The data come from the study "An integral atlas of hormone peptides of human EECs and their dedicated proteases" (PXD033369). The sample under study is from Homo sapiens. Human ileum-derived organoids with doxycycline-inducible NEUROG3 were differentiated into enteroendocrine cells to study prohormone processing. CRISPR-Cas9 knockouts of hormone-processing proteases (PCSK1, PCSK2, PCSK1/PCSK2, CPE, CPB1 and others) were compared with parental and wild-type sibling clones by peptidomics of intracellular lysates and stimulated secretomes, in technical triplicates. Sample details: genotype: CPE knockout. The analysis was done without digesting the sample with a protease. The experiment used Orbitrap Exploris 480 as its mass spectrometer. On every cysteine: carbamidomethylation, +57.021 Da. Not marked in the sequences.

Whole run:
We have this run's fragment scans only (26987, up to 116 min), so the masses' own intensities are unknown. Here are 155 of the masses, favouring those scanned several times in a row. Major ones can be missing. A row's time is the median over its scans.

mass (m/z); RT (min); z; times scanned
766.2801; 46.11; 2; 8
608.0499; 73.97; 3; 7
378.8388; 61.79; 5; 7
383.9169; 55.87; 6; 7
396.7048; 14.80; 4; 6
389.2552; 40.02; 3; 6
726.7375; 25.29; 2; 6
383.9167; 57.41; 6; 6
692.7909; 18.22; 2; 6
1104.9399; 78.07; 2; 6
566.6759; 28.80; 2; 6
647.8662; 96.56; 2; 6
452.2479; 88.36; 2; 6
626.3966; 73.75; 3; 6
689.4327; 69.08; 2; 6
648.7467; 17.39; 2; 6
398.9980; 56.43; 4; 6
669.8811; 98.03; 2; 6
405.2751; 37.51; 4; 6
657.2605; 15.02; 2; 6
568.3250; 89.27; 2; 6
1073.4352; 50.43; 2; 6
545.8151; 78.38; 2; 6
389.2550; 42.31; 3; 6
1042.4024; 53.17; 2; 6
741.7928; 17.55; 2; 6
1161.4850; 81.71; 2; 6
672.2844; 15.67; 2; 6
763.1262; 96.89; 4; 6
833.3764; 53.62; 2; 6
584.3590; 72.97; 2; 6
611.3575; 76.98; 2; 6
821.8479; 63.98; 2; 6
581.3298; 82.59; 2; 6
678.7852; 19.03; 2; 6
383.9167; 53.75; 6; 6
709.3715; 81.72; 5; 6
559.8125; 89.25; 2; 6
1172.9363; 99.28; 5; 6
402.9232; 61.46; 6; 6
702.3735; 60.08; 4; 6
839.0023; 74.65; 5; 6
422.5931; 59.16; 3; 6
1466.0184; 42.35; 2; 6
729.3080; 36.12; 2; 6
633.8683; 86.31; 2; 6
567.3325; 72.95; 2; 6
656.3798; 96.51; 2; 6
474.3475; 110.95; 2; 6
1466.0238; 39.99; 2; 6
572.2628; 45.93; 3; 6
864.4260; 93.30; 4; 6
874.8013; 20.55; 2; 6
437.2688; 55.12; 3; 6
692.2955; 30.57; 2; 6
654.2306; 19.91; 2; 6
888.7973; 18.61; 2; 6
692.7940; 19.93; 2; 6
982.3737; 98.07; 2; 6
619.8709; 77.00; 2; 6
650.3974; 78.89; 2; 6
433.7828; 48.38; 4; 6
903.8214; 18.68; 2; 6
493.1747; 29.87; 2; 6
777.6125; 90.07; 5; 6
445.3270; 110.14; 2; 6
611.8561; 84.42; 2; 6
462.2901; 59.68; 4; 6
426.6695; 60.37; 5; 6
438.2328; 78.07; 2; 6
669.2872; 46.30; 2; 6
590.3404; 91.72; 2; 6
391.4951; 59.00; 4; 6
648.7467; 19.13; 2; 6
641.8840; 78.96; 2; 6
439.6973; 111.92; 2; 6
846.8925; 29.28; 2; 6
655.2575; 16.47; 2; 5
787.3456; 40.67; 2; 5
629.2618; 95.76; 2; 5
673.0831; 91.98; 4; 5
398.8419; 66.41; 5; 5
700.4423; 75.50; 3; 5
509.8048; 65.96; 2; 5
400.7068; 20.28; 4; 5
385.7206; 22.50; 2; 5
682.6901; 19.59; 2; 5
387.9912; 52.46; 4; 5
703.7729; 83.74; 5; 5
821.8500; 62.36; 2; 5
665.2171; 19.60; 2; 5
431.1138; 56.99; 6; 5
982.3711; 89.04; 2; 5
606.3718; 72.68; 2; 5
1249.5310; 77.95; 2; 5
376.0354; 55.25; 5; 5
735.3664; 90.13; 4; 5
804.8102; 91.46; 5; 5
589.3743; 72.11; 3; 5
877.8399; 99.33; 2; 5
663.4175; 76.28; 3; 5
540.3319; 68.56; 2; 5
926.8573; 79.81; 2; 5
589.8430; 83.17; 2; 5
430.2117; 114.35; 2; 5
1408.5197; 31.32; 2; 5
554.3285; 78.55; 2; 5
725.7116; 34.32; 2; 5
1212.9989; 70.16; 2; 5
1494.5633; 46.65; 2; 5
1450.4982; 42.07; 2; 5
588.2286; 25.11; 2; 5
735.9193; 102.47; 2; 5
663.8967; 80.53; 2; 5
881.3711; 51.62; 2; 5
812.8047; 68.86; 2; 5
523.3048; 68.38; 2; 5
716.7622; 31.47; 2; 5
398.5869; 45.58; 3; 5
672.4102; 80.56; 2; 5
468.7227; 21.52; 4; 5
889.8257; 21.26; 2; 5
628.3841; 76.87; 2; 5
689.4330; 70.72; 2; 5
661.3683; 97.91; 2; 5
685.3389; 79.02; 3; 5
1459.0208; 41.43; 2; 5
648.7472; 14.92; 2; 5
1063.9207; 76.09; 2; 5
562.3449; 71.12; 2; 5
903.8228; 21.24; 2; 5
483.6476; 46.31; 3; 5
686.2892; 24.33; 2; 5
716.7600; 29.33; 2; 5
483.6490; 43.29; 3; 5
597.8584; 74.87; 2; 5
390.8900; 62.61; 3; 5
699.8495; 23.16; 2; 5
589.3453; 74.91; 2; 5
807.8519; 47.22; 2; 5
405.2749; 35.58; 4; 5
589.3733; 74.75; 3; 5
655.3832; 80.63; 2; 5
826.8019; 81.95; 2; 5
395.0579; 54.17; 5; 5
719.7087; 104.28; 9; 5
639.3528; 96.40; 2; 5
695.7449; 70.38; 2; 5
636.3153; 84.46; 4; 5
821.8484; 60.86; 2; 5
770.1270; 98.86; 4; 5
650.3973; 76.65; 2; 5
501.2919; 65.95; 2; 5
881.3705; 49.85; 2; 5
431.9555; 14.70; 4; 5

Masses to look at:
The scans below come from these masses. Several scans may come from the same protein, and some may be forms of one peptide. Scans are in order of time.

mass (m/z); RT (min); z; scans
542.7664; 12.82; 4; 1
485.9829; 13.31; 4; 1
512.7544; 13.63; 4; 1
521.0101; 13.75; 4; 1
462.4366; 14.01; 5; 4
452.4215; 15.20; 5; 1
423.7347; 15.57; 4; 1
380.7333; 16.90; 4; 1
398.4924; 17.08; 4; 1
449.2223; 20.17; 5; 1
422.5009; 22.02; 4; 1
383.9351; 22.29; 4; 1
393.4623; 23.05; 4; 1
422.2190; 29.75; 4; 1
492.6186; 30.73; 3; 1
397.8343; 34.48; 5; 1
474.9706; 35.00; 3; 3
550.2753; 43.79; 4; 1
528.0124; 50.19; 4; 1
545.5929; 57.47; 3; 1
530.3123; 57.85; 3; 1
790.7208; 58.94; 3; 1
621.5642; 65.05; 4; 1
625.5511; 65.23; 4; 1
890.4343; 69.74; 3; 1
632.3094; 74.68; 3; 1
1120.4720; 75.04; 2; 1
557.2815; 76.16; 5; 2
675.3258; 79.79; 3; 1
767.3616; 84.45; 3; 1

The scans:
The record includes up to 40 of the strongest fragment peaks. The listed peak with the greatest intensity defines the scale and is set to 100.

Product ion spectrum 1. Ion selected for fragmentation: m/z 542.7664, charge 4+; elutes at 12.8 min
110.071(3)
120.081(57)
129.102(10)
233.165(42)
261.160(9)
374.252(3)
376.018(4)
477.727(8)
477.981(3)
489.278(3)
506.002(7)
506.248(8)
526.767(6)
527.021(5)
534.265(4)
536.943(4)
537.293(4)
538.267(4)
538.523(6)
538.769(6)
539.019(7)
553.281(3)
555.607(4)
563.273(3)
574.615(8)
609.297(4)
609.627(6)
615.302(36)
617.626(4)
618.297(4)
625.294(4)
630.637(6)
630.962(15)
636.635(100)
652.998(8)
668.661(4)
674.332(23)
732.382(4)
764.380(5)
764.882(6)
Fragment ions: 374.25 (y3) | 489.28 (y4) | 764.38 (y6) | 555.61 (y13^3) | 574.62 (y14^3) | 617.63 (y15^3) | 636.64 (y16^3) | 477.73 (y16^4) | 674.33 (y17^3) | 506.00 (y17^4) | 261.16 (b2) | 233.17 (a2) | 526.77 (prec-64^4) | 538.27 (prec-18^4) | 110.07 (imm(H)) | 120.08 (imm(F)) | 477.98 (y16^4 M+1) | 506.25 (y17^4 M+1) | 527.02 (prec-64^4 M+1)
Sequence: FLGEGHHRVQENQM(+15.99)DKAR
Conf.: 90%

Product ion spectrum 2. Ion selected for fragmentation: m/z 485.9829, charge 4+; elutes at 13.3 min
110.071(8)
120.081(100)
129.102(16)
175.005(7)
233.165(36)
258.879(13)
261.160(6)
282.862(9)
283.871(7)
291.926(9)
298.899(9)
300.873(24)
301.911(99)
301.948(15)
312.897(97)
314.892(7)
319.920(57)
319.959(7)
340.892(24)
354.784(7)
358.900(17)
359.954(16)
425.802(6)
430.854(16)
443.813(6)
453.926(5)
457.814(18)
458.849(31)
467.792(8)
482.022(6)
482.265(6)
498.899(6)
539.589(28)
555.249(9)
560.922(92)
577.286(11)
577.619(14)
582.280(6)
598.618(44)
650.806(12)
Relative to scan 1, the neutral mass is about 227.13 Da lighter. The peaks in common include that scan's b2. Moved by the same mass, divided by the ion's charge: scan 1's y14^3 to 498.90 (y12^3 here), y16^3 to 560.92 (y14^3 here), y17^3 to 598.62 (y15^3 here).
Fragment ions: 582.28 (y9^2) | 650.81 (y10^2) | 498.90 (y12^3) | 560.92 (y14^3) | 598.62 (y15^3) | 261.16 (b2) | 129.10 (y1-18) | 233.17 (a2) | 110.07 (imm(H)) | 120.08 (imm(F))
Sequence: FLGEGHHRVQENQM(+15.99)DK
Conf.: 90%

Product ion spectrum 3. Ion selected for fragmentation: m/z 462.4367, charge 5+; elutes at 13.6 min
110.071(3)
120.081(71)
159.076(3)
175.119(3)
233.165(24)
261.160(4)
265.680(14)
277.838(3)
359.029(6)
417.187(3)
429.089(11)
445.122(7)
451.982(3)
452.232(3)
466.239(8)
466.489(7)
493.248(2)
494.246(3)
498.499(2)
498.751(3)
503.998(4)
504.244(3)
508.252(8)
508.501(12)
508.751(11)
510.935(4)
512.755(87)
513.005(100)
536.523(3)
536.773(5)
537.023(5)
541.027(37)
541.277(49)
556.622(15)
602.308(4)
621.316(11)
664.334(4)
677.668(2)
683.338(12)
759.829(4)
Against scan 1, this peptide measures about 140.11 Da heavier. Shared peaks include scan 1's b2. Moved by the same mass, divided by the ion's charge: that scan's y13^3 to 602.31 (y14^3 here), y14^3 to 621.32 (y15^3 here), y15^3 to 664.33 (y16^3 here), y16^3 to 683.34 (y17^3 here).
Fragment ions: 175.12 (y1) | 265.68 (y4^2) | 510.94 (y12^3) | 556.62 (y13^3) | 602.31 (y14^3) | 621.32 (y15^3) | 664.33 (y16^3) | 683.34 (y17^3) | 261.16 (b2) | 504.24 (b5) | 233.17 (a2) | 110.07 (imm(H)) | 120.08 (imm(F))
Sequence: FLGEGHHRVQENQMDKARR
Conf.: 90%

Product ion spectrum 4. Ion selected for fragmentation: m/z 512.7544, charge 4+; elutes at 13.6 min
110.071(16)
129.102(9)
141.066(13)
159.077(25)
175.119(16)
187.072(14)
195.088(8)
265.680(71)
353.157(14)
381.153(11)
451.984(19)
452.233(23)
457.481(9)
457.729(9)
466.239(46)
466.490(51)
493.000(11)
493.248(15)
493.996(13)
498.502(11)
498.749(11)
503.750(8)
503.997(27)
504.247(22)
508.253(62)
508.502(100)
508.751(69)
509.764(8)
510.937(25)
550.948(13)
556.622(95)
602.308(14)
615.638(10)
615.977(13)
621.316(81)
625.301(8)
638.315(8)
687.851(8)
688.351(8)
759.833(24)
Relative to scan 3, the neutral mass is about 260.16 Da lighter. The peaks in common include that scan's y1, y4^2, y12^3, y13^3, y14^3 and y15^3.
Fragment ions: 175.12 (y1) | 265.68 (y4^2) | 509.76 (y8^2) | 638.32 (y10^2) | 687.85 (y11^2) | 510.94 (y12^3) | 556.62 (y13^3) | 602.31 (y14^3) | 451.98 (y14^4) | 621.32 (y15^3) | 466.24 (y15^4) | 498.50 (y16^4) | 187.07 (b2) | 381.15 (b4) | 759.83 (b13^2) | 625.30 (b16^3) | 159.08 (a2) | 353.16 (a4) | 508.25 (prec-18^4) | 508.50 (prec-17^4) | 195.09 (int GH) | 110.07 (imm(H)) | 452.23 (y14^4 M+1) | 466.49 (y15^4 M+1) | 498.75 (y16^4 M+1) | 508.75 (prec-17^4 M+1) | 688.35 (y11^2 M+1)
Sequence: GEGHHRVQENQMDKARR
Conf.: 99%

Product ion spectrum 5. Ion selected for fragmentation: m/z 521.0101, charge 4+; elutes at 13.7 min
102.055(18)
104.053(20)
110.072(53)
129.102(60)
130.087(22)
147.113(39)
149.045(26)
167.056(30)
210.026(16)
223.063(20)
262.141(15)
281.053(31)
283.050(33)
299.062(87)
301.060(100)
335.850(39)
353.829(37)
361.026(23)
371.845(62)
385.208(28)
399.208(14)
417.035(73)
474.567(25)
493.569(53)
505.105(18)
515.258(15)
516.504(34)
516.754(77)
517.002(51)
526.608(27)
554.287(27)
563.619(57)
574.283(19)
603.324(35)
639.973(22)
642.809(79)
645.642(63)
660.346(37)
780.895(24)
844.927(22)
Fragment ions: 147.11 (y1) | 262.14 (y2) | 574.28 (y9^2) | 642.81 (y10^2) | 474.57 (y11^3) | 493.57 (y12^3) | 603.32 (b5) | 660.35 (b6) | 399.21 (b7^2) | 780.90 (b13^2) | 844.93 (b14^2) | 563.62 (b14^3) | 645.64 (b16^3) | 129.10 (y1-18) | 130.09 (y1-17) | 516.50 (prec-18^4) | 516.75 (prec-17^4) | 102.06 (imm(E)) | 104.05 (imm(M)) | 110.07 (imm(H)) | 517.00 (prec-17^4 M+1)
Sequence: RFLGEGHHRVQENQMDK
Conf.: 99%

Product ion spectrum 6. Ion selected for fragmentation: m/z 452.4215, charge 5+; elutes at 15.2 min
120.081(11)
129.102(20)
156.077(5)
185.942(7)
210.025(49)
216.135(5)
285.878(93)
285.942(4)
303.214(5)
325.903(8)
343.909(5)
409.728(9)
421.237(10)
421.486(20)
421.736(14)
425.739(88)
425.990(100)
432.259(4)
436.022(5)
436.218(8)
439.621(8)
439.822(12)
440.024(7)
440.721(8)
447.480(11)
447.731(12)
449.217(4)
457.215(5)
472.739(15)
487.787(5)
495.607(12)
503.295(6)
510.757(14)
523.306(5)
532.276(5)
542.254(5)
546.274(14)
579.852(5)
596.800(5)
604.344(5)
Fragment ions: 303.21 (y2) | 432.26 (y3) | 409.73 (y6^2) | 510.76 (y8^2) | 457.22 (b5) | 472.74 (b9^2) | 546.27 (b10^2) | 156.08 (b4-17^2) | 439.62 (prec-64^5) | 120.08 (imm(F)) | 439.82 (prec-64^5 M+1) | 440.02 (prec-64^5 M+2)
Sequence: GRGGEPRAYFM(+15.99)SDTREEKR
Conf.: 90%

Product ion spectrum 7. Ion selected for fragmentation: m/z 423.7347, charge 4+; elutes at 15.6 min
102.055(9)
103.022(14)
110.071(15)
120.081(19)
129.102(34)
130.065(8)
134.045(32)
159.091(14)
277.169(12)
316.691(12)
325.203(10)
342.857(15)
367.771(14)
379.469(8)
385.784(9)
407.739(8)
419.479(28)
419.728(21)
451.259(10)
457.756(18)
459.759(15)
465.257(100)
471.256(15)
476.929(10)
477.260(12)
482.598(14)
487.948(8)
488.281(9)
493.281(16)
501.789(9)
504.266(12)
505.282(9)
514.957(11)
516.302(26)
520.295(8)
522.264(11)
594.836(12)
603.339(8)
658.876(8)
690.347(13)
Fragment ions: 134.05 (y1) | 504.27 (y4) | 690.35 (y5) | 522.26 (y9^2) | 325.20 (b5^2) | 501.79 (b9^2) | 594.84 (b10^2) | 658.88 (b11^2) | 482.60 (b12^3) | 520.30 (b13^3) | 316.69 (b5-17^2) | 457.76 (b8-17^2) | 493.28 (b9-17^2) | 419.48 (prec-17^4) | 102.06 (imm(E)) | 110.07 (imm(H)) | 159.09 (imm(W)) | 419.73 (prec-17^4 M+1)
Sequence: KARRHPQGAWKELD
Conf.: 90%

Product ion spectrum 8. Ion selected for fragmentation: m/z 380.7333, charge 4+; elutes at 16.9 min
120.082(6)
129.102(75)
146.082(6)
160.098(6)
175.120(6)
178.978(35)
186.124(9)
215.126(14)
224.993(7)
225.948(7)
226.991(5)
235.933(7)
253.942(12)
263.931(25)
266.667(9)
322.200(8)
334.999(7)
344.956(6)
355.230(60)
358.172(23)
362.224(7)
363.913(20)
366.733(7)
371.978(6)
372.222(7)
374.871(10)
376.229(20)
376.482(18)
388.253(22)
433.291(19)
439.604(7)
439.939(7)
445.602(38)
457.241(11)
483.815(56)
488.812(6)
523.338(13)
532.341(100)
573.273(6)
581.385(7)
Fragment ions: 175.12 (y1) | 433.29 (y7^2) | 483.82 (y8^2) | 532.34 (y9^2) | 355.23 (y9^3) | 388.25 (y10^3) | 445.60 (y12^3) | 186.12 (b2) | 358.17 (b4) | 457.24 (b5) | 523.34 (y9-18^2) | 376.23 (prec-18^4) | 376.48 (prec-18^4 M+1)
Sequence: GKGDVPTKRPPVLR
Conf.: 99%

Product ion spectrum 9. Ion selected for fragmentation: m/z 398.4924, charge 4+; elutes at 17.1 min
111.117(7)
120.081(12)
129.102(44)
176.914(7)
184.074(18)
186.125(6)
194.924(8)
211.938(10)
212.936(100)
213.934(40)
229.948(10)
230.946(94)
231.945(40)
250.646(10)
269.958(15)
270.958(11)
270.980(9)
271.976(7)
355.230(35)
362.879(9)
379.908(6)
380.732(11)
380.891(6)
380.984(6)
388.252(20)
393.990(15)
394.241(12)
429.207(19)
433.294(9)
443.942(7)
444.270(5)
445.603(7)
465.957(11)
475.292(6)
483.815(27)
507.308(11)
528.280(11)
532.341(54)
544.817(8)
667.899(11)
Relative to scan 8, this peptide measures about 71.04 Da heavier. The peaks in common include that scan's y7^2, y8^2, y9^2, y9^3, y10^3 and y12^3. Moved by the same mass: scan 8's b4 to 429.21 (b5 here), b5 to 528.28 (b6 here).
Fragment ions: 433.29 (y7^2) | 483.82 (y8^2) | 532.34 (y9^2) | 355.23 (y9^3) | 388.25 (y10^3) | 667.90 (y12^2) | 445.60 (y12^3) | 507.31 (y14^3) | 380.73 (y14^4) | 429.21 (b5) | 528.28 (b6) | 393.99 (prec-18^4) | 380.98 (y14^4 M+1) | 394.24 (prec-18^4 M+1)
Sequence: AGKGDVPTKRPPVLR
Conf.: 90%

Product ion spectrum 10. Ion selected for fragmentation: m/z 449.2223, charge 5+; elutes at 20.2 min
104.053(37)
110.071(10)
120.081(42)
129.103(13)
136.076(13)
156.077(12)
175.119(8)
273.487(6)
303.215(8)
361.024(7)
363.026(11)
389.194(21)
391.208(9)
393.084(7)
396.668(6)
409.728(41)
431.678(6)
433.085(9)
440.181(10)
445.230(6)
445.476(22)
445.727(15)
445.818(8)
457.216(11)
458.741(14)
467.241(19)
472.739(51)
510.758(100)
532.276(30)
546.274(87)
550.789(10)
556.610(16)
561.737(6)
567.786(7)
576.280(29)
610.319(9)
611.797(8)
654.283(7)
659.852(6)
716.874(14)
Compared with scan 6, this peptide measures about 16.00 Da lighter. The peaks in common include that scan's b5, b9^2, b10^2, y2, y6^2 and y8^2.
Fragment ions: 175.12 (y1) | 303.22 (y2) | 409.73 (y6^2) | 273.49 (y6^3) | 467.24 (y7^2) | 510.76 (y8^2) | 576.28 (y9^2) | 457.22 (b5) | 391.21 (b8^2) | 472.74 (b9^2) | 546.27 (b10^2) | 611.80 (b11^2) | 156.08 (b4-17^2) | 445.82 (prec-17^5) | 104.05 (imm(M)) | 120.08 (imm(F)) | 136.08 (imm(Y))
Sequence: GRGGEPRAYFMSDTREEKR
Conf.: 99%

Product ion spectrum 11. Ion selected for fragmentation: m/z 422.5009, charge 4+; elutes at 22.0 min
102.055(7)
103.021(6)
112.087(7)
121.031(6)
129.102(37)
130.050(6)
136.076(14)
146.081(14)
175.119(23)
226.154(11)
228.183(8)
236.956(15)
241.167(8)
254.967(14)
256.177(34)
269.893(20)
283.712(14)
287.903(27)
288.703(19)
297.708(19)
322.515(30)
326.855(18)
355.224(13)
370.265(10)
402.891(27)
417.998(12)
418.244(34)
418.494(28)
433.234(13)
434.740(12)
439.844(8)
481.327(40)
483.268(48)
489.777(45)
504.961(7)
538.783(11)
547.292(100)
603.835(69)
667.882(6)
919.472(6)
Fragment ions: 175.12 (y1) | 433.23 (y6^2) | 489.78 (y7^2) | 326.86 (y7^3) | 547.29 (y8^2) | 603.84 (y9^2) | 402.89 (y9^3) | 667.88 (y10^2) | 256.18 (b2) | 481.33 (b4) | 241.17 (b4^2) | 297.71 (b5^2) | 355.22 (b6^2) | 504.96 (b12^3) | 538.78 (y8-17^2) | 288.70 (b5-18^2) | 228.18 (a2) | 418.00 (prec-18^4) | 418.24 (prec-17^4) | 226.15 (int PK) | 112.09 (imm(R-17)) | 136.08 (imm(Y)) | 418.49 (prec-17^4 M+1)
Sequence: RVPKLDLKRQYDR
Conf.: 99%

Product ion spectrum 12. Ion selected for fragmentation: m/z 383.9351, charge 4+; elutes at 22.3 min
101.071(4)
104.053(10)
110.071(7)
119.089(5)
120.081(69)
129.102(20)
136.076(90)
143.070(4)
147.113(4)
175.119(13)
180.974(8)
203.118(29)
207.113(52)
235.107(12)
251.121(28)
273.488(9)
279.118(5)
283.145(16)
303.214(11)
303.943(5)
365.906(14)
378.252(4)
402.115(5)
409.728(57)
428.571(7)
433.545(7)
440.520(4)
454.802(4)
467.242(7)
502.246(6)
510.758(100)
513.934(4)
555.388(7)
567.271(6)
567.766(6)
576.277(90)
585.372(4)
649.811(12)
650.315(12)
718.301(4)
Against scan 10, the neutral mass is about 709.36 Da lighter. Recurring here: scan 10's y1, y2, y6^2, y6^3, y7^2, y8^2 and y9^2.
Fragment ions: 175.12 (y1) | 303.21 (y2) | 409.73 (y6^2) | 273.49 (y6^3) | 467.24 (y7^2) | 510.76 (y8^2) | 576.28 (y9^2) | 649.81 (y10^2) | 433.55 (y10^3) | 235.11 (b2) | 502.25 (y8-17^2) | 567.27 (y9-18^2) | 567.77 (y9-17^2) | 207.11 (a2) | 251.12 (int FM-28) | 279.12 (int FM) | 104.05 (imm(M)) | 120.08 (imm(F)) | 136.08 (imm(Y)) | 650.32 (y10^2 M+1)
Sequence: AYFMSDTREEKR
Conf.: 99%

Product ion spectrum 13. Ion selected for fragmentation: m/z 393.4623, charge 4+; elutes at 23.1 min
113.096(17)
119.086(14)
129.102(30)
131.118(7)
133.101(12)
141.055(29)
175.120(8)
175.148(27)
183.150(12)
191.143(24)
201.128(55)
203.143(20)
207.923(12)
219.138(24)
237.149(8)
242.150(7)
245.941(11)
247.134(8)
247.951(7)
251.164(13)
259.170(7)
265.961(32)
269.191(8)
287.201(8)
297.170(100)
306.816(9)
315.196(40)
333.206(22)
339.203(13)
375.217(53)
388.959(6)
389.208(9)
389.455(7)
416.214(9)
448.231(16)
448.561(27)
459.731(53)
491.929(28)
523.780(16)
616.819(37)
Fragment ions: 175.12 (y1) | 416.21 (y6^2) | 459.73 (y7^2) | 523.78 (y8^2) | 616.82 (y9^2) | 491.93 (y11^3) | 339.20 (b3) | 183.15 (a2) | 388.96 (prec-18^4) | 389.21 (prec-17^4) | 389.46 (prec-17^4 M+1)
Sequence: PLQWKSSHFERR
Conf.: 99%

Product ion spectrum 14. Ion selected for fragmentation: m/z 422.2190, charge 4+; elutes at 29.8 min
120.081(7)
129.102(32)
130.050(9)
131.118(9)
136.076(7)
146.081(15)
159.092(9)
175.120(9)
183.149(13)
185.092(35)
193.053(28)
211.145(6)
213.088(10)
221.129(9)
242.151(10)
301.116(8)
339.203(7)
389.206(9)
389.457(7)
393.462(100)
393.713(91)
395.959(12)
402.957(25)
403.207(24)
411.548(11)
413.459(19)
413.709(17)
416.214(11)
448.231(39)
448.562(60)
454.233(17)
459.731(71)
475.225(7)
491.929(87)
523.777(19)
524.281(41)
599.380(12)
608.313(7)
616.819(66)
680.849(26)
Against scan 13, the neutral mass is about 115.03 Da heavier. Shared peaks include scan 13's y1, y6^2, y7^2, y8^2, y9^2 and y11^3. Shifted by that mass: scan 13's b3 to 454.23 (b4 here).
Fragment ions: 175.12 (y1) | 416.21 (y6^2) | 459.73 (y7^2) | 523.78 (y8^2) | 616.82 (y9^2) | 411.55 (y9^3) | 680.85 (y10^2) | 491.93 (y11^3) | 524.28 (y12^3) | 393.46 (y12^4) | 213.09 (b2) | 454.23 (b4) | 608.31 (y9-17^2) | 185.09 (a2) | 183.15 (int PL-28) | 211.15 (int PL) | 242.15 (int LQ) | 339.20 (int PLQ) | 120.08 (imm(F)) | 159.09 (imm(W)) | 393.71 (y12^4 M+1)
Sequence: DPLQWKSSHFERR
Conf.: 99%

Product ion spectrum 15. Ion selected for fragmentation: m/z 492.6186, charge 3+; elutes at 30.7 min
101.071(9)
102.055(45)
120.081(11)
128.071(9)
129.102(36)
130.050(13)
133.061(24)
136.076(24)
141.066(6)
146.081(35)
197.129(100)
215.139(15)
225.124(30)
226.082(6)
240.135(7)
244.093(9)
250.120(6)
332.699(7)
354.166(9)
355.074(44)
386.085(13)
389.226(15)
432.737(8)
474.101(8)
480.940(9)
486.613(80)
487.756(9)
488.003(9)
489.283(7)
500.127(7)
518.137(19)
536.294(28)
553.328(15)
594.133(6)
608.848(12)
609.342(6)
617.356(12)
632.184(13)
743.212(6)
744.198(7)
Fragment ions: 389.23 (y3) | 536.29 (y4) | 332.70 (y5^2) | 432.74 (y7^2) | 489.28 (y8^2) | 553.33 (y9^2) | 617.36 (y10^2) | 608.85 (y10-17^2) | 225.12 (b2-18) | 354.17 (b3-17) | 102.06 (a1) | 215.14 (a2) | 486.61 (prec-18^3) | 101.07 (imm(Q)) | 120.08 (imm(F))
Sequence: ELQKIAEKFSQR-(-0.98)
Conf.: 99%

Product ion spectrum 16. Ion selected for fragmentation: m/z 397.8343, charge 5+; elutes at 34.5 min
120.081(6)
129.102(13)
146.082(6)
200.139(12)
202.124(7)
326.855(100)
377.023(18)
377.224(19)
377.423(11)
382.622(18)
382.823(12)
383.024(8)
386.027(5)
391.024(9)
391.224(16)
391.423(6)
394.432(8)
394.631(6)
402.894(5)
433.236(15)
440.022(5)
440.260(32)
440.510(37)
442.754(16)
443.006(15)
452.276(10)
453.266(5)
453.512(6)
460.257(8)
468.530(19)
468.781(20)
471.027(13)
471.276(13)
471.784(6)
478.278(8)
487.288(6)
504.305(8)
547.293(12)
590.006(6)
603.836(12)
Against scan 11, this peptide measures about 298.16 Da heavier. The peaks in common include scan 11's y6^2, y7^3, y8^2, y9^2 and y9^3. Moved by the same mass, divided by the ion's charge: scan 11's b6^2 to 504.31 (b9^2 here).
Fragment ions: 433.24 (y6^2) | 326.86 (y7^3) | 547.29 (y8^2) | 603.84 (y9^2) | 402.89 (y9^3) | 504.31 (b9^2) | 200.14 (a2) | 394.43 (prec-17^5) | 394.63 (prec-17^5 M+1)
Sequence: NLARVPKLDLKRQYDR
Conf.: 90%

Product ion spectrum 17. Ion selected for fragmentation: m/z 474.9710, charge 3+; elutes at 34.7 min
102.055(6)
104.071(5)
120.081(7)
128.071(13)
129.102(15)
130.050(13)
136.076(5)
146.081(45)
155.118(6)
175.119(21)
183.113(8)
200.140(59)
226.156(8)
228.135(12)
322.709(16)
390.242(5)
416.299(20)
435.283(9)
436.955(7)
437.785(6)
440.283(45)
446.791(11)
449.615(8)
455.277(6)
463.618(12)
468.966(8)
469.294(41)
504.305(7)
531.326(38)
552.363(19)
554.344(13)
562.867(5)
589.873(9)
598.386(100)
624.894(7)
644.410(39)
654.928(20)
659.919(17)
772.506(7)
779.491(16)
Fragment ions: 175.12 (y1) | 416.30 (y3) | 531.33 (y4) | 644.41 (y5) | 322.71 (y5^2) | 772.51 (y6) | 435.28 (y7^2) | 562.87 (y9^2) | 598.39 (y10^2) | 654.93 (y11^2) | 436.96 (y11^3) | 228.14 (b2) | 455.28 (b4) | 554.34 (b5) | 779.49 (b7) | 446.79 (b8^2) | 504.31 (b9^2) | 624.89 (b11^2) | 589.87 (y10-17^2) | 437.79 (b8-18^2) | 200.14 (a2) | 468.97 (prec-18^3) | 469.29 (prec-17^3) | 226.16 (int PK)
Sequence: NLARVPKLDLKR
Conf.: 99%

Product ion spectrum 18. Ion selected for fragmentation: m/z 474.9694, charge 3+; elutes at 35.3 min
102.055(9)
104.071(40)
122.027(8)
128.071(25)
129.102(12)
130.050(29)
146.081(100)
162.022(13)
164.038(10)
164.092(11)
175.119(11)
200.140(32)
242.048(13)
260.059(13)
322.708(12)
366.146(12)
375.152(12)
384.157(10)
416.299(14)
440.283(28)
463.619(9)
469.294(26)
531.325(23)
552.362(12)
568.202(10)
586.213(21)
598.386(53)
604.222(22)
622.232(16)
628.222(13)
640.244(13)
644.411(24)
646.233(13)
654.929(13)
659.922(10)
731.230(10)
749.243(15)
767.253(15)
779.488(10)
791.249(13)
Same precursor as scan 17. The peaks in common include that scan's b7, y1, y3, y4, y5, y5^2, y10^2 and y11^2.
Fragment ions: 175.12 (y1) | 416.30 (y3) | 531.33 (y4) | 644.41 (y5) | 322.71 (y5^2) | 598.39 (y10^2) | 654.93 (y11^2) | 779.49 (b7) | 200.14 (a2) | 469.29 (prec-17^3)
Sequence: NLARVPKLDLKR
Conf.: 99%

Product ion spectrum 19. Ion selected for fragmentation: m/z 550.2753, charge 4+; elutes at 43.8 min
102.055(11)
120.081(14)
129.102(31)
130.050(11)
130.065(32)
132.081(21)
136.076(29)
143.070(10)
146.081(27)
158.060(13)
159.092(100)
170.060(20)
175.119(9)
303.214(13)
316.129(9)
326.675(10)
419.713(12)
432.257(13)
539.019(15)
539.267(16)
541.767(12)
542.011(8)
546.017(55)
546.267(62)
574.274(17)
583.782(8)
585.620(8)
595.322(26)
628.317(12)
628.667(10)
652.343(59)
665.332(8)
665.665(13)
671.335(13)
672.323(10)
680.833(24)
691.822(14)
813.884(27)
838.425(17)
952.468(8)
Fragment ions: 175.12 (y1) | 303.21 (y2) | 432.26 (y3) | 595.32 (y4) | 652.34 (y5) | 326.68 (y5^2) | 838.43 (y6) | 419.71 (y6^2) | 952.47 (y7) | 583.78 (y9^2) | 691.82 (y11^2) | 813.88 (y13^2) | 585.62 (y14^3) | 628.32 (y15^3) | 671.34 (y16^3) | 316.13 (b2) | 574.27 (b9^2) | 680.83 (b11^2) | 672.32 (b11-17^2) | 546.02 (prec-17^4) | 102.06 (imm(E)) | 120.08 (imm(F)) | 136.08 (imm(Y)) | 159.09 (imm(W)) | 546.27 (prec-17^4 M+1)
Sequence: WEKKPFSEDVNWGYEKR
Conf.: 99%

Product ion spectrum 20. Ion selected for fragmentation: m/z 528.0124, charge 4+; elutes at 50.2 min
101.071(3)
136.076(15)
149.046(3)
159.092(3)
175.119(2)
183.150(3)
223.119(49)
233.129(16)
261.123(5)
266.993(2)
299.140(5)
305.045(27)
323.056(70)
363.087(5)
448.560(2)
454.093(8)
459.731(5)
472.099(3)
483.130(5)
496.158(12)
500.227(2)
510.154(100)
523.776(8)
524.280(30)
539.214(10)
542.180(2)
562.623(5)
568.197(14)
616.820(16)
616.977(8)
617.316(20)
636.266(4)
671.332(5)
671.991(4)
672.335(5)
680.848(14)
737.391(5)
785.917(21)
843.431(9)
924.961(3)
Compared with scan 14, the neutral mass is about 423.17 Da heavier. Shared peaks include that scan's y1, y7^2, y8^2, y9^2, y10^2 and y12^3. Shifted by that mass: that scan's b2 to 636.27 (b5 here).
Fragment ions: 175.12 (y1) | 459.73 (y7^2) | 523.78 (y8^2) | 616.82 (y9^2) | 680.85 (y10^2) | 737.39 (y11^2) | 785.92 (y12^2) | 524.28 (y12^3) | 843.43 (y13^2) | 562.62 (y13^3) | 924.96 (y14^2) | 616.98 (y14^3) | 671.33 (y15^3) | 261.12 (b2) | 539.21 (b4) | 636.27 (b5) | 672.34 (y10-17^2) | 233.13 (a2) | 101.07 (imm(Q)) | 136.08 (imm(Y)) | 159.09 (imm(W))
Sequence: PYYDPLQWKSSHFERR
Conf.: 99%

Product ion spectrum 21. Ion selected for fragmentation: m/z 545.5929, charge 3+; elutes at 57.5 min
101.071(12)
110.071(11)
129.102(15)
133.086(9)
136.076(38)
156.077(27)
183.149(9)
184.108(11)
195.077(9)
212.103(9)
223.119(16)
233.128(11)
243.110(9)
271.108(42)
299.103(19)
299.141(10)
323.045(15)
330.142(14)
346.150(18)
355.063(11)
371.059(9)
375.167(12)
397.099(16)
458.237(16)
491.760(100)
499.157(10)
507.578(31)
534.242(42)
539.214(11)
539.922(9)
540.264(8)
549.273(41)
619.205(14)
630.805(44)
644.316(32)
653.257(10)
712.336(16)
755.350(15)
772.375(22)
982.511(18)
Fragment ions: 156.08 (y1) | 243.11 (y2) | 330.14 (y3) | 458.24 (y4) | 644.32 (y5) | 772.38 (y6) | 982.51 (y8) | 491.76 (y8^2) | 549.27 (y9^2) | 630.81 (y10^2) | 712.34 (y11^2) | 507.58 (y12^3) | 212.10 (b2) | 375.17 (b3) | 653.26 (b5) | 755.35 (y6-17) | 540.26 (y9-18^2) | 195.08 (b2-17) | 184.11 (a2) | 539.92 (prec-17^3) | 539.21 (int PYYD) | 101.07 (imm(Q)) | 110.07 (imm(H)) | 136.08 (imm(Y))
Sequence: NPYYDPLQWKSSH
Conf.: 99%

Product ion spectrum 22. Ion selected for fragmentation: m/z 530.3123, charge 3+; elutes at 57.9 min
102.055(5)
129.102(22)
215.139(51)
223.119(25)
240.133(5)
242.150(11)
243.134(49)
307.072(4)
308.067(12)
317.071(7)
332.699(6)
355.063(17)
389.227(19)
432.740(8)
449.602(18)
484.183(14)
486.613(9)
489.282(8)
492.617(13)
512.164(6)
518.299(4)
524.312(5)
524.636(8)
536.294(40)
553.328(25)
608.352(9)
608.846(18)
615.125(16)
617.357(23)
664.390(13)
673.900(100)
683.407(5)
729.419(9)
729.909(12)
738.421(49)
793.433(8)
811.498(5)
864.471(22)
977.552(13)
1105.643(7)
Relative to scan 15, this peptide measures about 113.08 Da heavier. Shared peaks include scan 15's y3, y4, y5^2, y7^2, y8^2, y9^2 and y10^2.
Fragment ions: 389.23 (y3) | 536.29 (y4) | 664.39 (y5) | 332.70 (y5^2) | 793.43 (y6) | 864.47 (y7) | 432.74 (y7^2) | 977.55 (y8) | 489.28 (y8^2) | 1105.64 (y9) | 553.33 (y9^2) | 617.36 (y10^2) | 673.90 (y11^2) | 449.60 (y11^3) | 738.42 (y12^2) | 492.62 (y12^3) | 243.13 (b2) | 608.35 (y10-18^2) | 608.85 (y10-17^2) | 729.42 (y12-18^2) | 729.91 (y12-17^2) | 215.14 (a2) | 524.31 (prec-18^3) | 524.64 (prec-17^3) | 242.15 (int LQ) | 102.06 (imm(E))
Sequence: LELQKIAEKFSQR-(-0.98)
Conf.: 99%

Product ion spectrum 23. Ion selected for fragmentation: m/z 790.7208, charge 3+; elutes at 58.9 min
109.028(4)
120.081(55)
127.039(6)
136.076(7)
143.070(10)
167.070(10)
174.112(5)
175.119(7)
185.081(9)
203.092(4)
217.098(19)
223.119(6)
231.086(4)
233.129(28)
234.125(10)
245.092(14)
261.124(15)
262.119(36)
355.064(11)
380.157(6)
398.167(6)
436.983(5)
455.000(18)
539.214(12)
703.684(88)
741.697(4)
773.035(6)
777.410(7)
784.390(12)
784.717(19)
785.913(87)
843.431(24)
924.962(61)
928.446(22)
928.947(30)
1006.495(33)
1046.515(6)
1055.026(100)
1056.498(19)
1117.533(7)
Compared with scan 20, the neutral mass is about 261.12 Da heavier. The peaks in common include that scan's y1, y12^2, y13^2 and y14^2.
Fragment ions: 175.12 (y1) | 785.91 (y12^2) | 843.43 (y13^2) | 924.96 (y14^2) | 1006.50 (y15^2) | 1055.03 (y16^2) | 703.68 (y16^3) | 741.70 (y17^3) | 262.12 (b2) | 777.41 (y12-17^2) | 1046.52 (y16-17^2) | 245.09 (b2-17) | 234.13 (a2) | 784.72 (prec-18^3) | 233.13 (int PY-28) | 261.12 (int PY) | 539.21 (int PYYD) | 120.08 (imm(F)) | 136.08 (imm(Y))
Sequence: FNPYYDPLQWKSSHFERR
Conf.: 90%

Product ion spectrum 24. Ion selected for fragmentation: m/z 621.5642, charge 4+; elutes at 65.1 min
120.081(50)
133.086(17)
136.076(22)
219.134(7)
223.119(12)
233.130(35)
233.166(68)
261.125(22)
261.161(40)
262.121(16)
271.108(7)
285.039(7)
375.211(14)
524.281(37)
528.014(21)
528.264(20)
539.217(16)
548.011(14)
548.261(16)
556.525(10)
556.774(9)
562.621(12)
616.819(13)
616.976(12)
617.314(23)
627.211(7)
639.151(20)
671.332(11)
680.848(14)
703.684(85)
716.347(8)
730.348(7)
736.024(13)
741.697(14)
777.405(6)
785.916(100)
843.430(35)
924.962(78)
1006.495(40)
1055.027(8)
Against scan 23, the neutral mass is about 113.09 Da heavier. Shared peaks include scan 23's y12^2, y13^2, y14^2, y15^2, y16^2, y16^3 and y17^3.
Fragment ions: 616.82 (y9^2) | 680.85 (y10^2) | 785.92 (y12^2) | 524.28 (y12^3) | 843.43 (y13^2) | 562.62 (y13^3) | 924.96 (y14^2) | 616.98 (y14^3) | 1006.50 (y15^2) | 671.33 (y15^3) | 1055.03 (y16^2) | 703.68 (y16^3) | 528.01 (y16^4) | 741.70 (y17^3) | 556.53 (y17^4) | 261.16 (b2) | 777.41 (y12-17^2) | 233.17 (a2) | 233.13 (int PY-28) | 261.13 (int PY) | 262.12 (int FN) | 539.22 (int PYYD) | 120.08 (imm(F)) | 136.08 (imm(Y)) | 528.26 (y16^4 M+1) | 556.77 (y17^4 M+1) | 617.31 (y14^3 M+1)
Sequence: LFNPYYDPLQWKSSHFERR
Conf.: 90%

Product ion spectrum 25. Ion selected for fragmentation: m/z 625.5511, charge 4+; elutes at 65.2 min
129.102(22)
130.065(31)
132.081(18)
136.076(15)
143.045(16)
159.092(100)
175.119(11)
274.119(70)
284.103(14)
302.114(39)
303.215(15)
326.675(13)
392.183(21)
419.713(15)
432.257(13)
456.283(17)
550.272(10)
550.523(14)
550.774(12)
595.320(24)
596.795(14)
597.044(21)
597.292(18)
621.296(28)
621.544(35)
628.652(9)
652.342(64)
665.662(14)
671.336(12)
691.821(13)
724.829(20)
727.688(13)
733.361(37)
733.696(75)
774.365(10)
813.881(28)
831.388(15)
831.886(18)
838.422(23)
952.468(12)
Relative to scan 19, the neutral mass is about 301.10 Da heavier. The peaks in common include that scan's y5, y5^2, y6, y6^2, y7, y11^2, y13^2 and y16^3. Shifted by that mass, divided by the ion's charge: scan 19's b9^2 to 724.83 (b11^2 here), b11^2 to 831.39 (b13^2 here).
Fragment ions: 175.12 (y1) | 303.22 (y2) | 432.26 (y3) | 595.32 (y4) | 652.34 (y5) | 326.68 (y5^2) | 838.42 (y6) | 419.71 (y6^2) | 952.47 (y7) | 691.82 (y11^2) | 813.88 (y13^2) | 671.34 (y16^3) | 733.36 (y17^3) | 596.80 (y18^4) | 302.11 (b2) | 724.83 (b11^2) | 774.37 (b12^2) | 831.39 (b13^2) | 284.10 (b2-18) | 550.27 (b8-18^2) | 274.12 (a2) | 621.30 (prec-17^4) | 136.08 (imm(Y)) | 159.09 (imm(W)) | 550.77 (b8-18^2 M+1) | 597.04 (y18^4 M+1) | 597.29 (y18^4 M+2) | 621.54 (prec-17^4 M+1) | 733.70 (y17^3 M+1) | 831.89 (b13^2 M+1)
Sequence: DWWEKKPFSEDVNWGYEKR
Conf.: 99%

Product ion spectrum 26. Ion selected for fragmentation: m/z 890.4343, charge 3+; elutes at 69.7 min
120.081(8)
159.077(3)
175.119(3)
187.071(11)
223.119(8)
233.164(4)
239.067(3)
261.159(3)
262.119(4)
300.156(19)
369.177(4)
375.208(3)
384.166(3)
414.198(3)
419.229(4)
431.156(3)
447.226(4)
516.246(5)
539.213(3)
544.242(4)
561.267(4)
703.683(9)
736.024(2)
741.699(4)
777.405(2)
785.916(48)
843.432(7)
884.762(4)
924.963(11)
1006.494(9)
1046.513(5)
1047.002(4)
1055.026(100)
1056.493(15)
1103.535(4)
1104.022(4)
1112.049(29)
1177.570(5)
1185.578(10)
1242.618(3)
Relative to scan 24, the neutral mass is about 186.05 Da heavier. Shared peaks include that scan's y12^2, y13^2, y14^2, y15^2 and y16^2. Shifted by that mass: that scan's b2 to 447.23 (b4 here).
Fragment ions: 175.12 (y1) | 785.92 (y12^2) | 843.43 (y13^2) | 924.96 (y14^2) | 1006.49 (y15^2) | 1055.03 (y16^2) | 1112.05 (y17^2) | 1185.58 (y18^2) | 187.07 (b2) | 300.16 (b3) | 447.23 (b4) | 561.27 (b5) | 777.41 (y12-17^2) | 1046.51 (y16-17^2) | 1103.54 (y17-17^2) | 544.24 (b5-17) | 159.08 (a2) | 419.23 (a4) | 884.76 (prec-17^3) | 233.16 (int LF-28) | 261.16 (int LF) | 262.12 (int FN) | 539.21 (int PYYD) | 120.08 (imm(F))
Sequence: GELFNPYYDPLQWKSSHFERR
Conf.: 90%

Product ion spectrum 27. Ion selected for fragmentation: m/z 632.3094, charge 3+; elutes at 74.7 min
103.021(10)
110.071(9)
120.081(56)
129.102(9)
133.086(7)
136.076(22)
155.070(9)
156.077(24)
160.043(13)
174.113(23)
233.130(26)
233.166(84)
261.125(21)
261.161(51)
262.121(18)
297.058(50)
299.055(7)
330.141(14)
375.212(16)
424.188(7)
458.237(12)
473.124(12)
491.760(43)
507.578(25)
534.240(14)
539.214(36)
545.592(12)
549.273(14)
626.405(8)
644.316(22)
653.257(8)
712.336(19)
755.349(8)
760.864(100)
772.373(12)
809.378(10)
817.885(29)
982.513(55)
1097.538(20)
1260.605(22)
Compared with scan 21, the neutral mass is about 260.15 Da heavier. The peaks in common include that scan's y4, y5, y6, y8, y8^2, y9^2, y11^2 and y12^3. Moved by the same mass, divided by the ion's charge: scan 21's y10^2 to 760.86 (y12^2 here).
Fragment ions: 156.08 (y1) | 330.14 (y3) | 458.24 (y4) | 644.32 (y5) | 772.37 (y6) | 982.51 (y8) | 491.76 (y8^2) | 1097.54 (y9) | 549.27 (y9^2) | 1260.61 (y10) | 712.34 (y11^2) | 760.86 (y12^2) | 507.58 (y12^3) | 817.89 (y13^2) | 545.59 (y13^3) | 261.16 (b2) | 755.35 (y6-17) | 809.38 (y13-17^2) | 233.17 (a2) | 233.13 (int PY-28) | 261.13 (int PY) | 262.12 (int FN) | 424.19 (int PYY) | 539.21 (int PYYD) | 110.07 (imm(H)) | 120.08 (imm(F)) | 136.08 (imm(Y))
Sequence: LFNPYYDPLQWKSSH
Conf.: 99%

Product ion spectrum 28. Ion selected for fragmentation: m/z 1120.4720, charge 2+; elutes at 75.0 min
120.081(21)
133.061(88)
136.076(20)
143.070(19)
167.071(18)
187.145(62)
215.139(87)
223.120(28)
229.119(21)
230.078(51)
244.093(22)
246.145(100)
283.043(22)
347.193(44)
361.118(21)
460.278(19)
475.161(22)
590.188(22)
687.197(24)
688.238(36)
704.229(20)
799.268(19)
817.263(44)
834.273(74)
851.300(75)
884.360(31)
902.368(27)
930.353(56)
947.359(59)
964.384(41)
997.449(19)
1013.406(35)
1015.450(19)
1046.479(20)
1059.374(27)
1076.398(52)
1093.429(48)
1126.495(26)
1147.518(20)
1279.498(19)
Fragment ions: 133.06 (y1) | 246.15 (y2) | 347.19 (y3) | 460.28 (y4) | 1147.52 (y10) | 230.08 (b2) | 361.12 (b3) | 475.16 (b4) | 590.19 (b5) | 704.23 (b6) | 851.30 (b7) | 964.38 (b8) | 1093.43 (b9) | 1279.50 (b11) | 229.12 (y2-17) | 834.27 (b7-17) | 947.36 (b8-17) | 1076.40 (b9-17) | 187.15 (int LT-28) | 215.14 (int LT) | 244.09 (int EN) | 120.08 (imm(F))
Sequence: DNMNDNFLEGEEENELTLN
Conf.: 99%

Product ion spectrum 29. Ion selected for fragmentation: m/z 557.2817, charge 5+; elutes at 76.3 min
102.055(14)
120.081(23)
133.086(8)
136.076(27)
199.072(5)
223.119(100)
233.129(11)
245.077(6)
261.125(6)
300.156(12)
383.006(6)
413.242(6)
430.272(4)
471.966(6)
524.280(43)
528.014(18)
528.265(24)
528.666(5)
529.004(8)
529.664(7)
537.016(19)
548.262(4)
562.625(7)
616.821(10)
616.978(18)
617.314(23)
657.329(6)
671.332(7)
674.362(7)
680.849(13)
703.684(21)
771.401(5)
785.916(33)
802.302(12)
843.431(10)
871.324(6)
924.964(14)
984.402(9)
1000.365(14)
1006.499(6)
Compared with scan 26, the neutral mass is about 113.09 Da heavier. The peaks in common include that scan's y12^2, y13^2, y14^2 and y15^2. Moved by the same mass: scan 26's b2 to 300.16 (b3 here), b3 to 413.24 (b4 here).
Fragment ions: 616.82 (y9^2) | 680.85 (y10^2) | 785.92 (y12^2) | 524.28 (y12^3) | 843.43 (y13^2) | 562.63 (y13^3) | 924.96 (y14^2) | 616.98 (y14^3) | 1006.50 (y15^2) | 671.33 (y15^3) | 703.68 (y16^3) | 300.16 (b3) | 413.24 (b4) | 771.40 (b7) | 657.33 (b6-17) | 233.13 (int PY-28) | 261.13 (int PY) | 102.06 (imm(E)) | 120.08 (imm(F)) | 136.08 (imm(Y)) | 617.31 (y14^3 M+1)
Sequence: LGELFNPYYDPLQWKSSHFERR
Conf.: 90%

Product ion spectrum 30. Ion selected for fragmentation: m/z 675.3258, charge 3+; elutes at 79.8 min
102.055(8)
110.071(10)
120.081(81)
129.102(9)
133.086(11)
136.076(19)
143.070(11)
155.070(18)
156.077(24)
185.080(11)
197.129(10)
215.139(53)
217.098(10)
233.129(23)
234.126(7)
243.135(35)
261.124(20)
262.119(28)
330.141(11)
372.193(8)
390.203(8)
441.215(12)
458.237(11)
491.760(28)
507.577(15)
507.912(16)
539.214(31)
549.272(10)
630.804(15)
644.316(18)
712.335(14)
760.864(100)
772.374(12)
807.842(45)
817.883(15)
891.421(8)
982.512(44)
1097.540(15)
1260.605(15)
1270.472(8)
Against scan 27, this peptide measures about 129.05 Da heavier. Shared peaks include that scan's y8, y8^2, y9, y9^2, y10, y11^2, y12^2 and y13^2. Shifted by that mass: scan 27's b2 to 390.20 (b3 here).
Fragment ions: 156.08 (y1) | 330.14 (y3) | 458.24 (y4) | 644.32 (y5) | 772.37 (y6) | 982.51 (y8) | 491.76 (y8^2) | 1097.54 (y9) | 549.27 (y9^2) | 1260.61 (y10) | 630.80 (y10^2) | 712.34 (y11^2) | 760.86 (y12^2) | 817.88 (y13^2) | 243.14 (b2) | 390.20 (b3) | 441.22 (y4-17) | 372.19 (b3-18) | 102.06 (a1) | 215.14 (a2) | 233.13 (int PY-28) | 234.13 (int FN-28) | 261.12 (int PY) | 262.12 (int FN) | 539.21 (int PYYD) | 110.07 (imm(H)) | 120.08 (imm(F)) | 136.08 (imm(Y))
Sequence: ELFNPYYDPLQWKSSH
Conf.: 99%

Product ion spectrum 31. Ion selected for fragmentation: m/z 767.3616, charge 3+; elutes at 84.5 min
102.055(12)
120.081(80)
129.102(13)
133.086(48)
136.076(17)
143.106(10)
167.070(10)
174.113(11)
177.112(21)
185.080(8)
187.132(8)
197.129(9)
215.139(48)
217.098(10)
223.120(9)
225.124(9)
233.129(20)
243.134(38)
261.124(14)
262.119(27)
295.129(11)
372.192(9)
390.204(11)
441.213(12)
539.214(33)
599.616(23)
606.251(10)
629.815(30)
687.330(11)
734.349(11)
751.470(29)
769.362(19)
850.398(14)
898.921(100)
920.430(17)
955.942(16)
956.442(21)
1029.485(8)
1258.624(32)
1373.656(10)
Compared with scan 30, the neutral mass is about 276.11 Da heavier. Recurring here: scan 30's b2 and b3. Moved by the same mass, divided by the ion's charge: that scan's y3 to 606.25 (y5 here), y4 to 734.35 (y6 here), y5 to 920.43 (y7 here), y8 to 1258.62 (y10 here), y8^2 to 629.82 (y10^2 here).
Fragment ions: 295.13 (y2) | 606.25 (y5) | 734.35 (y6) | 920.43 (y7) | 1258.62 (y10) | 629.82 (y10^2) | 1373.66 (y11) | 687.33 (y11^2) | 850.40 (y13^2) | 898.92 (y14^2) | 955.94 (y15^2) | 1029.49 (y16^2) | 243.13 (b2) | 390.20 (b3) | 225.12 (b2-18) | 372.19 (b3-18) | 102.06 (a1) | 215.14 (a2) | 233.13 (int PY-28) | 261.12 (int PY) | 262.12 (int FN) | 539.21 (int PYYD) | 120.08 (imm(F)) | 136.08 (imm(Y)) | 956.44 (y15^2 M+1)
Sequence: ELFNPYYDPLQWKSSHFE
Conf.: 99%

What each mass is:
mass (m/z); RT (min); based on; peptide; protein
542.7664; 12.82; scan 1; FLGEGHHRVQENQM(+15.99)DKAR; CHGB
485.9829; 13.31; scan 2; FLGEGHHRVQENQM(+15.99)DK; CHGB
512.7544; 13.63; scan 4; GEGHHRVQENQMDKARR; CHGB
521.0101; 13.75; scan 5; RFLGEGHHRVQENQMDK; CHGB
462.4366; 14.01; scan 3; FLGEGHHRVQENQMDKARR; CHGB
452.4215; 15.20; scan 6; GRGGEPRAYFM(+15.99)SDTREEKR; CHGB
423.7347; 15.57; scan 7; KARRHPQGAWKELD; CHGB
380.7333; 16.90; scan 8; GKGDVPTKRPPVLR; RPL7A
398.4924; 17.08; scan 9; AGKGDVPTKRPPVLR; RPL7A
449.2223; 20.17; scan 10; GRGGEPRAYFMSDTREEKR; CHGB
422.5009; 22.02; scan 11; RVPKLDLKRQYDR; CHGB
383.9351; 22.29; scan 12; AYFMSDTREEKR; CHGB
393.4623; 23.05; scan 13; PLQWKSSHFERR; CHGB
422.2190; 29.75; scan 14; DPLQWKSSHFERR; CHGB
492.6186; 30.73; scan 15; ELQKIAEKFSQR-(-0.98); CHGB
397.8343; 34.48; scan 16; NLARVPKLDLKRQYDR; CHGB
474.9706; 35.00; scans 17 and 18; NLARVPKLDLKR; CHGB
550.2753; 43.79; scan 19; WEKKPFSEDVNWGYEKR; CHGB
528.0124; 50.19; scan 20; PYYDPLQWKSSHFERR; CHGB
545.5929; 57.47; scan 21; NPYYDPLQWKSSH; CHGB
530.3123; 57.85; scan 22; LELQKIAEKFSQR-(-0.98); CHGB
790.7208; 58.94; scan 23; FNPYYDPLQWKSSHFERR; CHGB
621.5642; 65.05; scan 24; LFNPYYDPLQWKSSHFERR; CHGB
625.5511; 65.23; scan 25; DWWEKKPFSEDVNWGYEKR; CHGB
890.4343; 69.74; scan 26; GELFNPYYDPLQWKSSHFERR; CHGB
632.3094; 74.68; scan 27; LFNPYYDPLQWKSSH; CHGB
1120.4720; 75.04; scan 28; DNMNDNFLEGEEENELTLN; CHGB
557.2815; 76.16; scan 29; LGELFNPYYDPLQWKSSHFERR; CHGB
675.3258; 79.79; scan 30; ELFNPYYDPLQWKSSH; CHGB
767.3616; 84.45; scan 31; ELFNPYYDPLQWKSSHFE; CHGB

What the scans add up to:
- Scans 1, 2, 3, 4, 5, 6, 7, 10, 11, 12, 13, 14, 15, 16, 17, 18, 19, 20, 21, 22, 23, 24, 25, 26, 27, 28, 29, 30 and 31: 27 peptides of Secretogranin-1 (CHGB, P05060). These scans cover residues 421-468, 518-558, 569-603 and 664-676 of its 677 residues.
- Scans 8 and 9: 2 peptides of Large ribosomal subunit protein eL8 (RPL7A, P62424). These scans cover residues 123-137 of its 266 residues.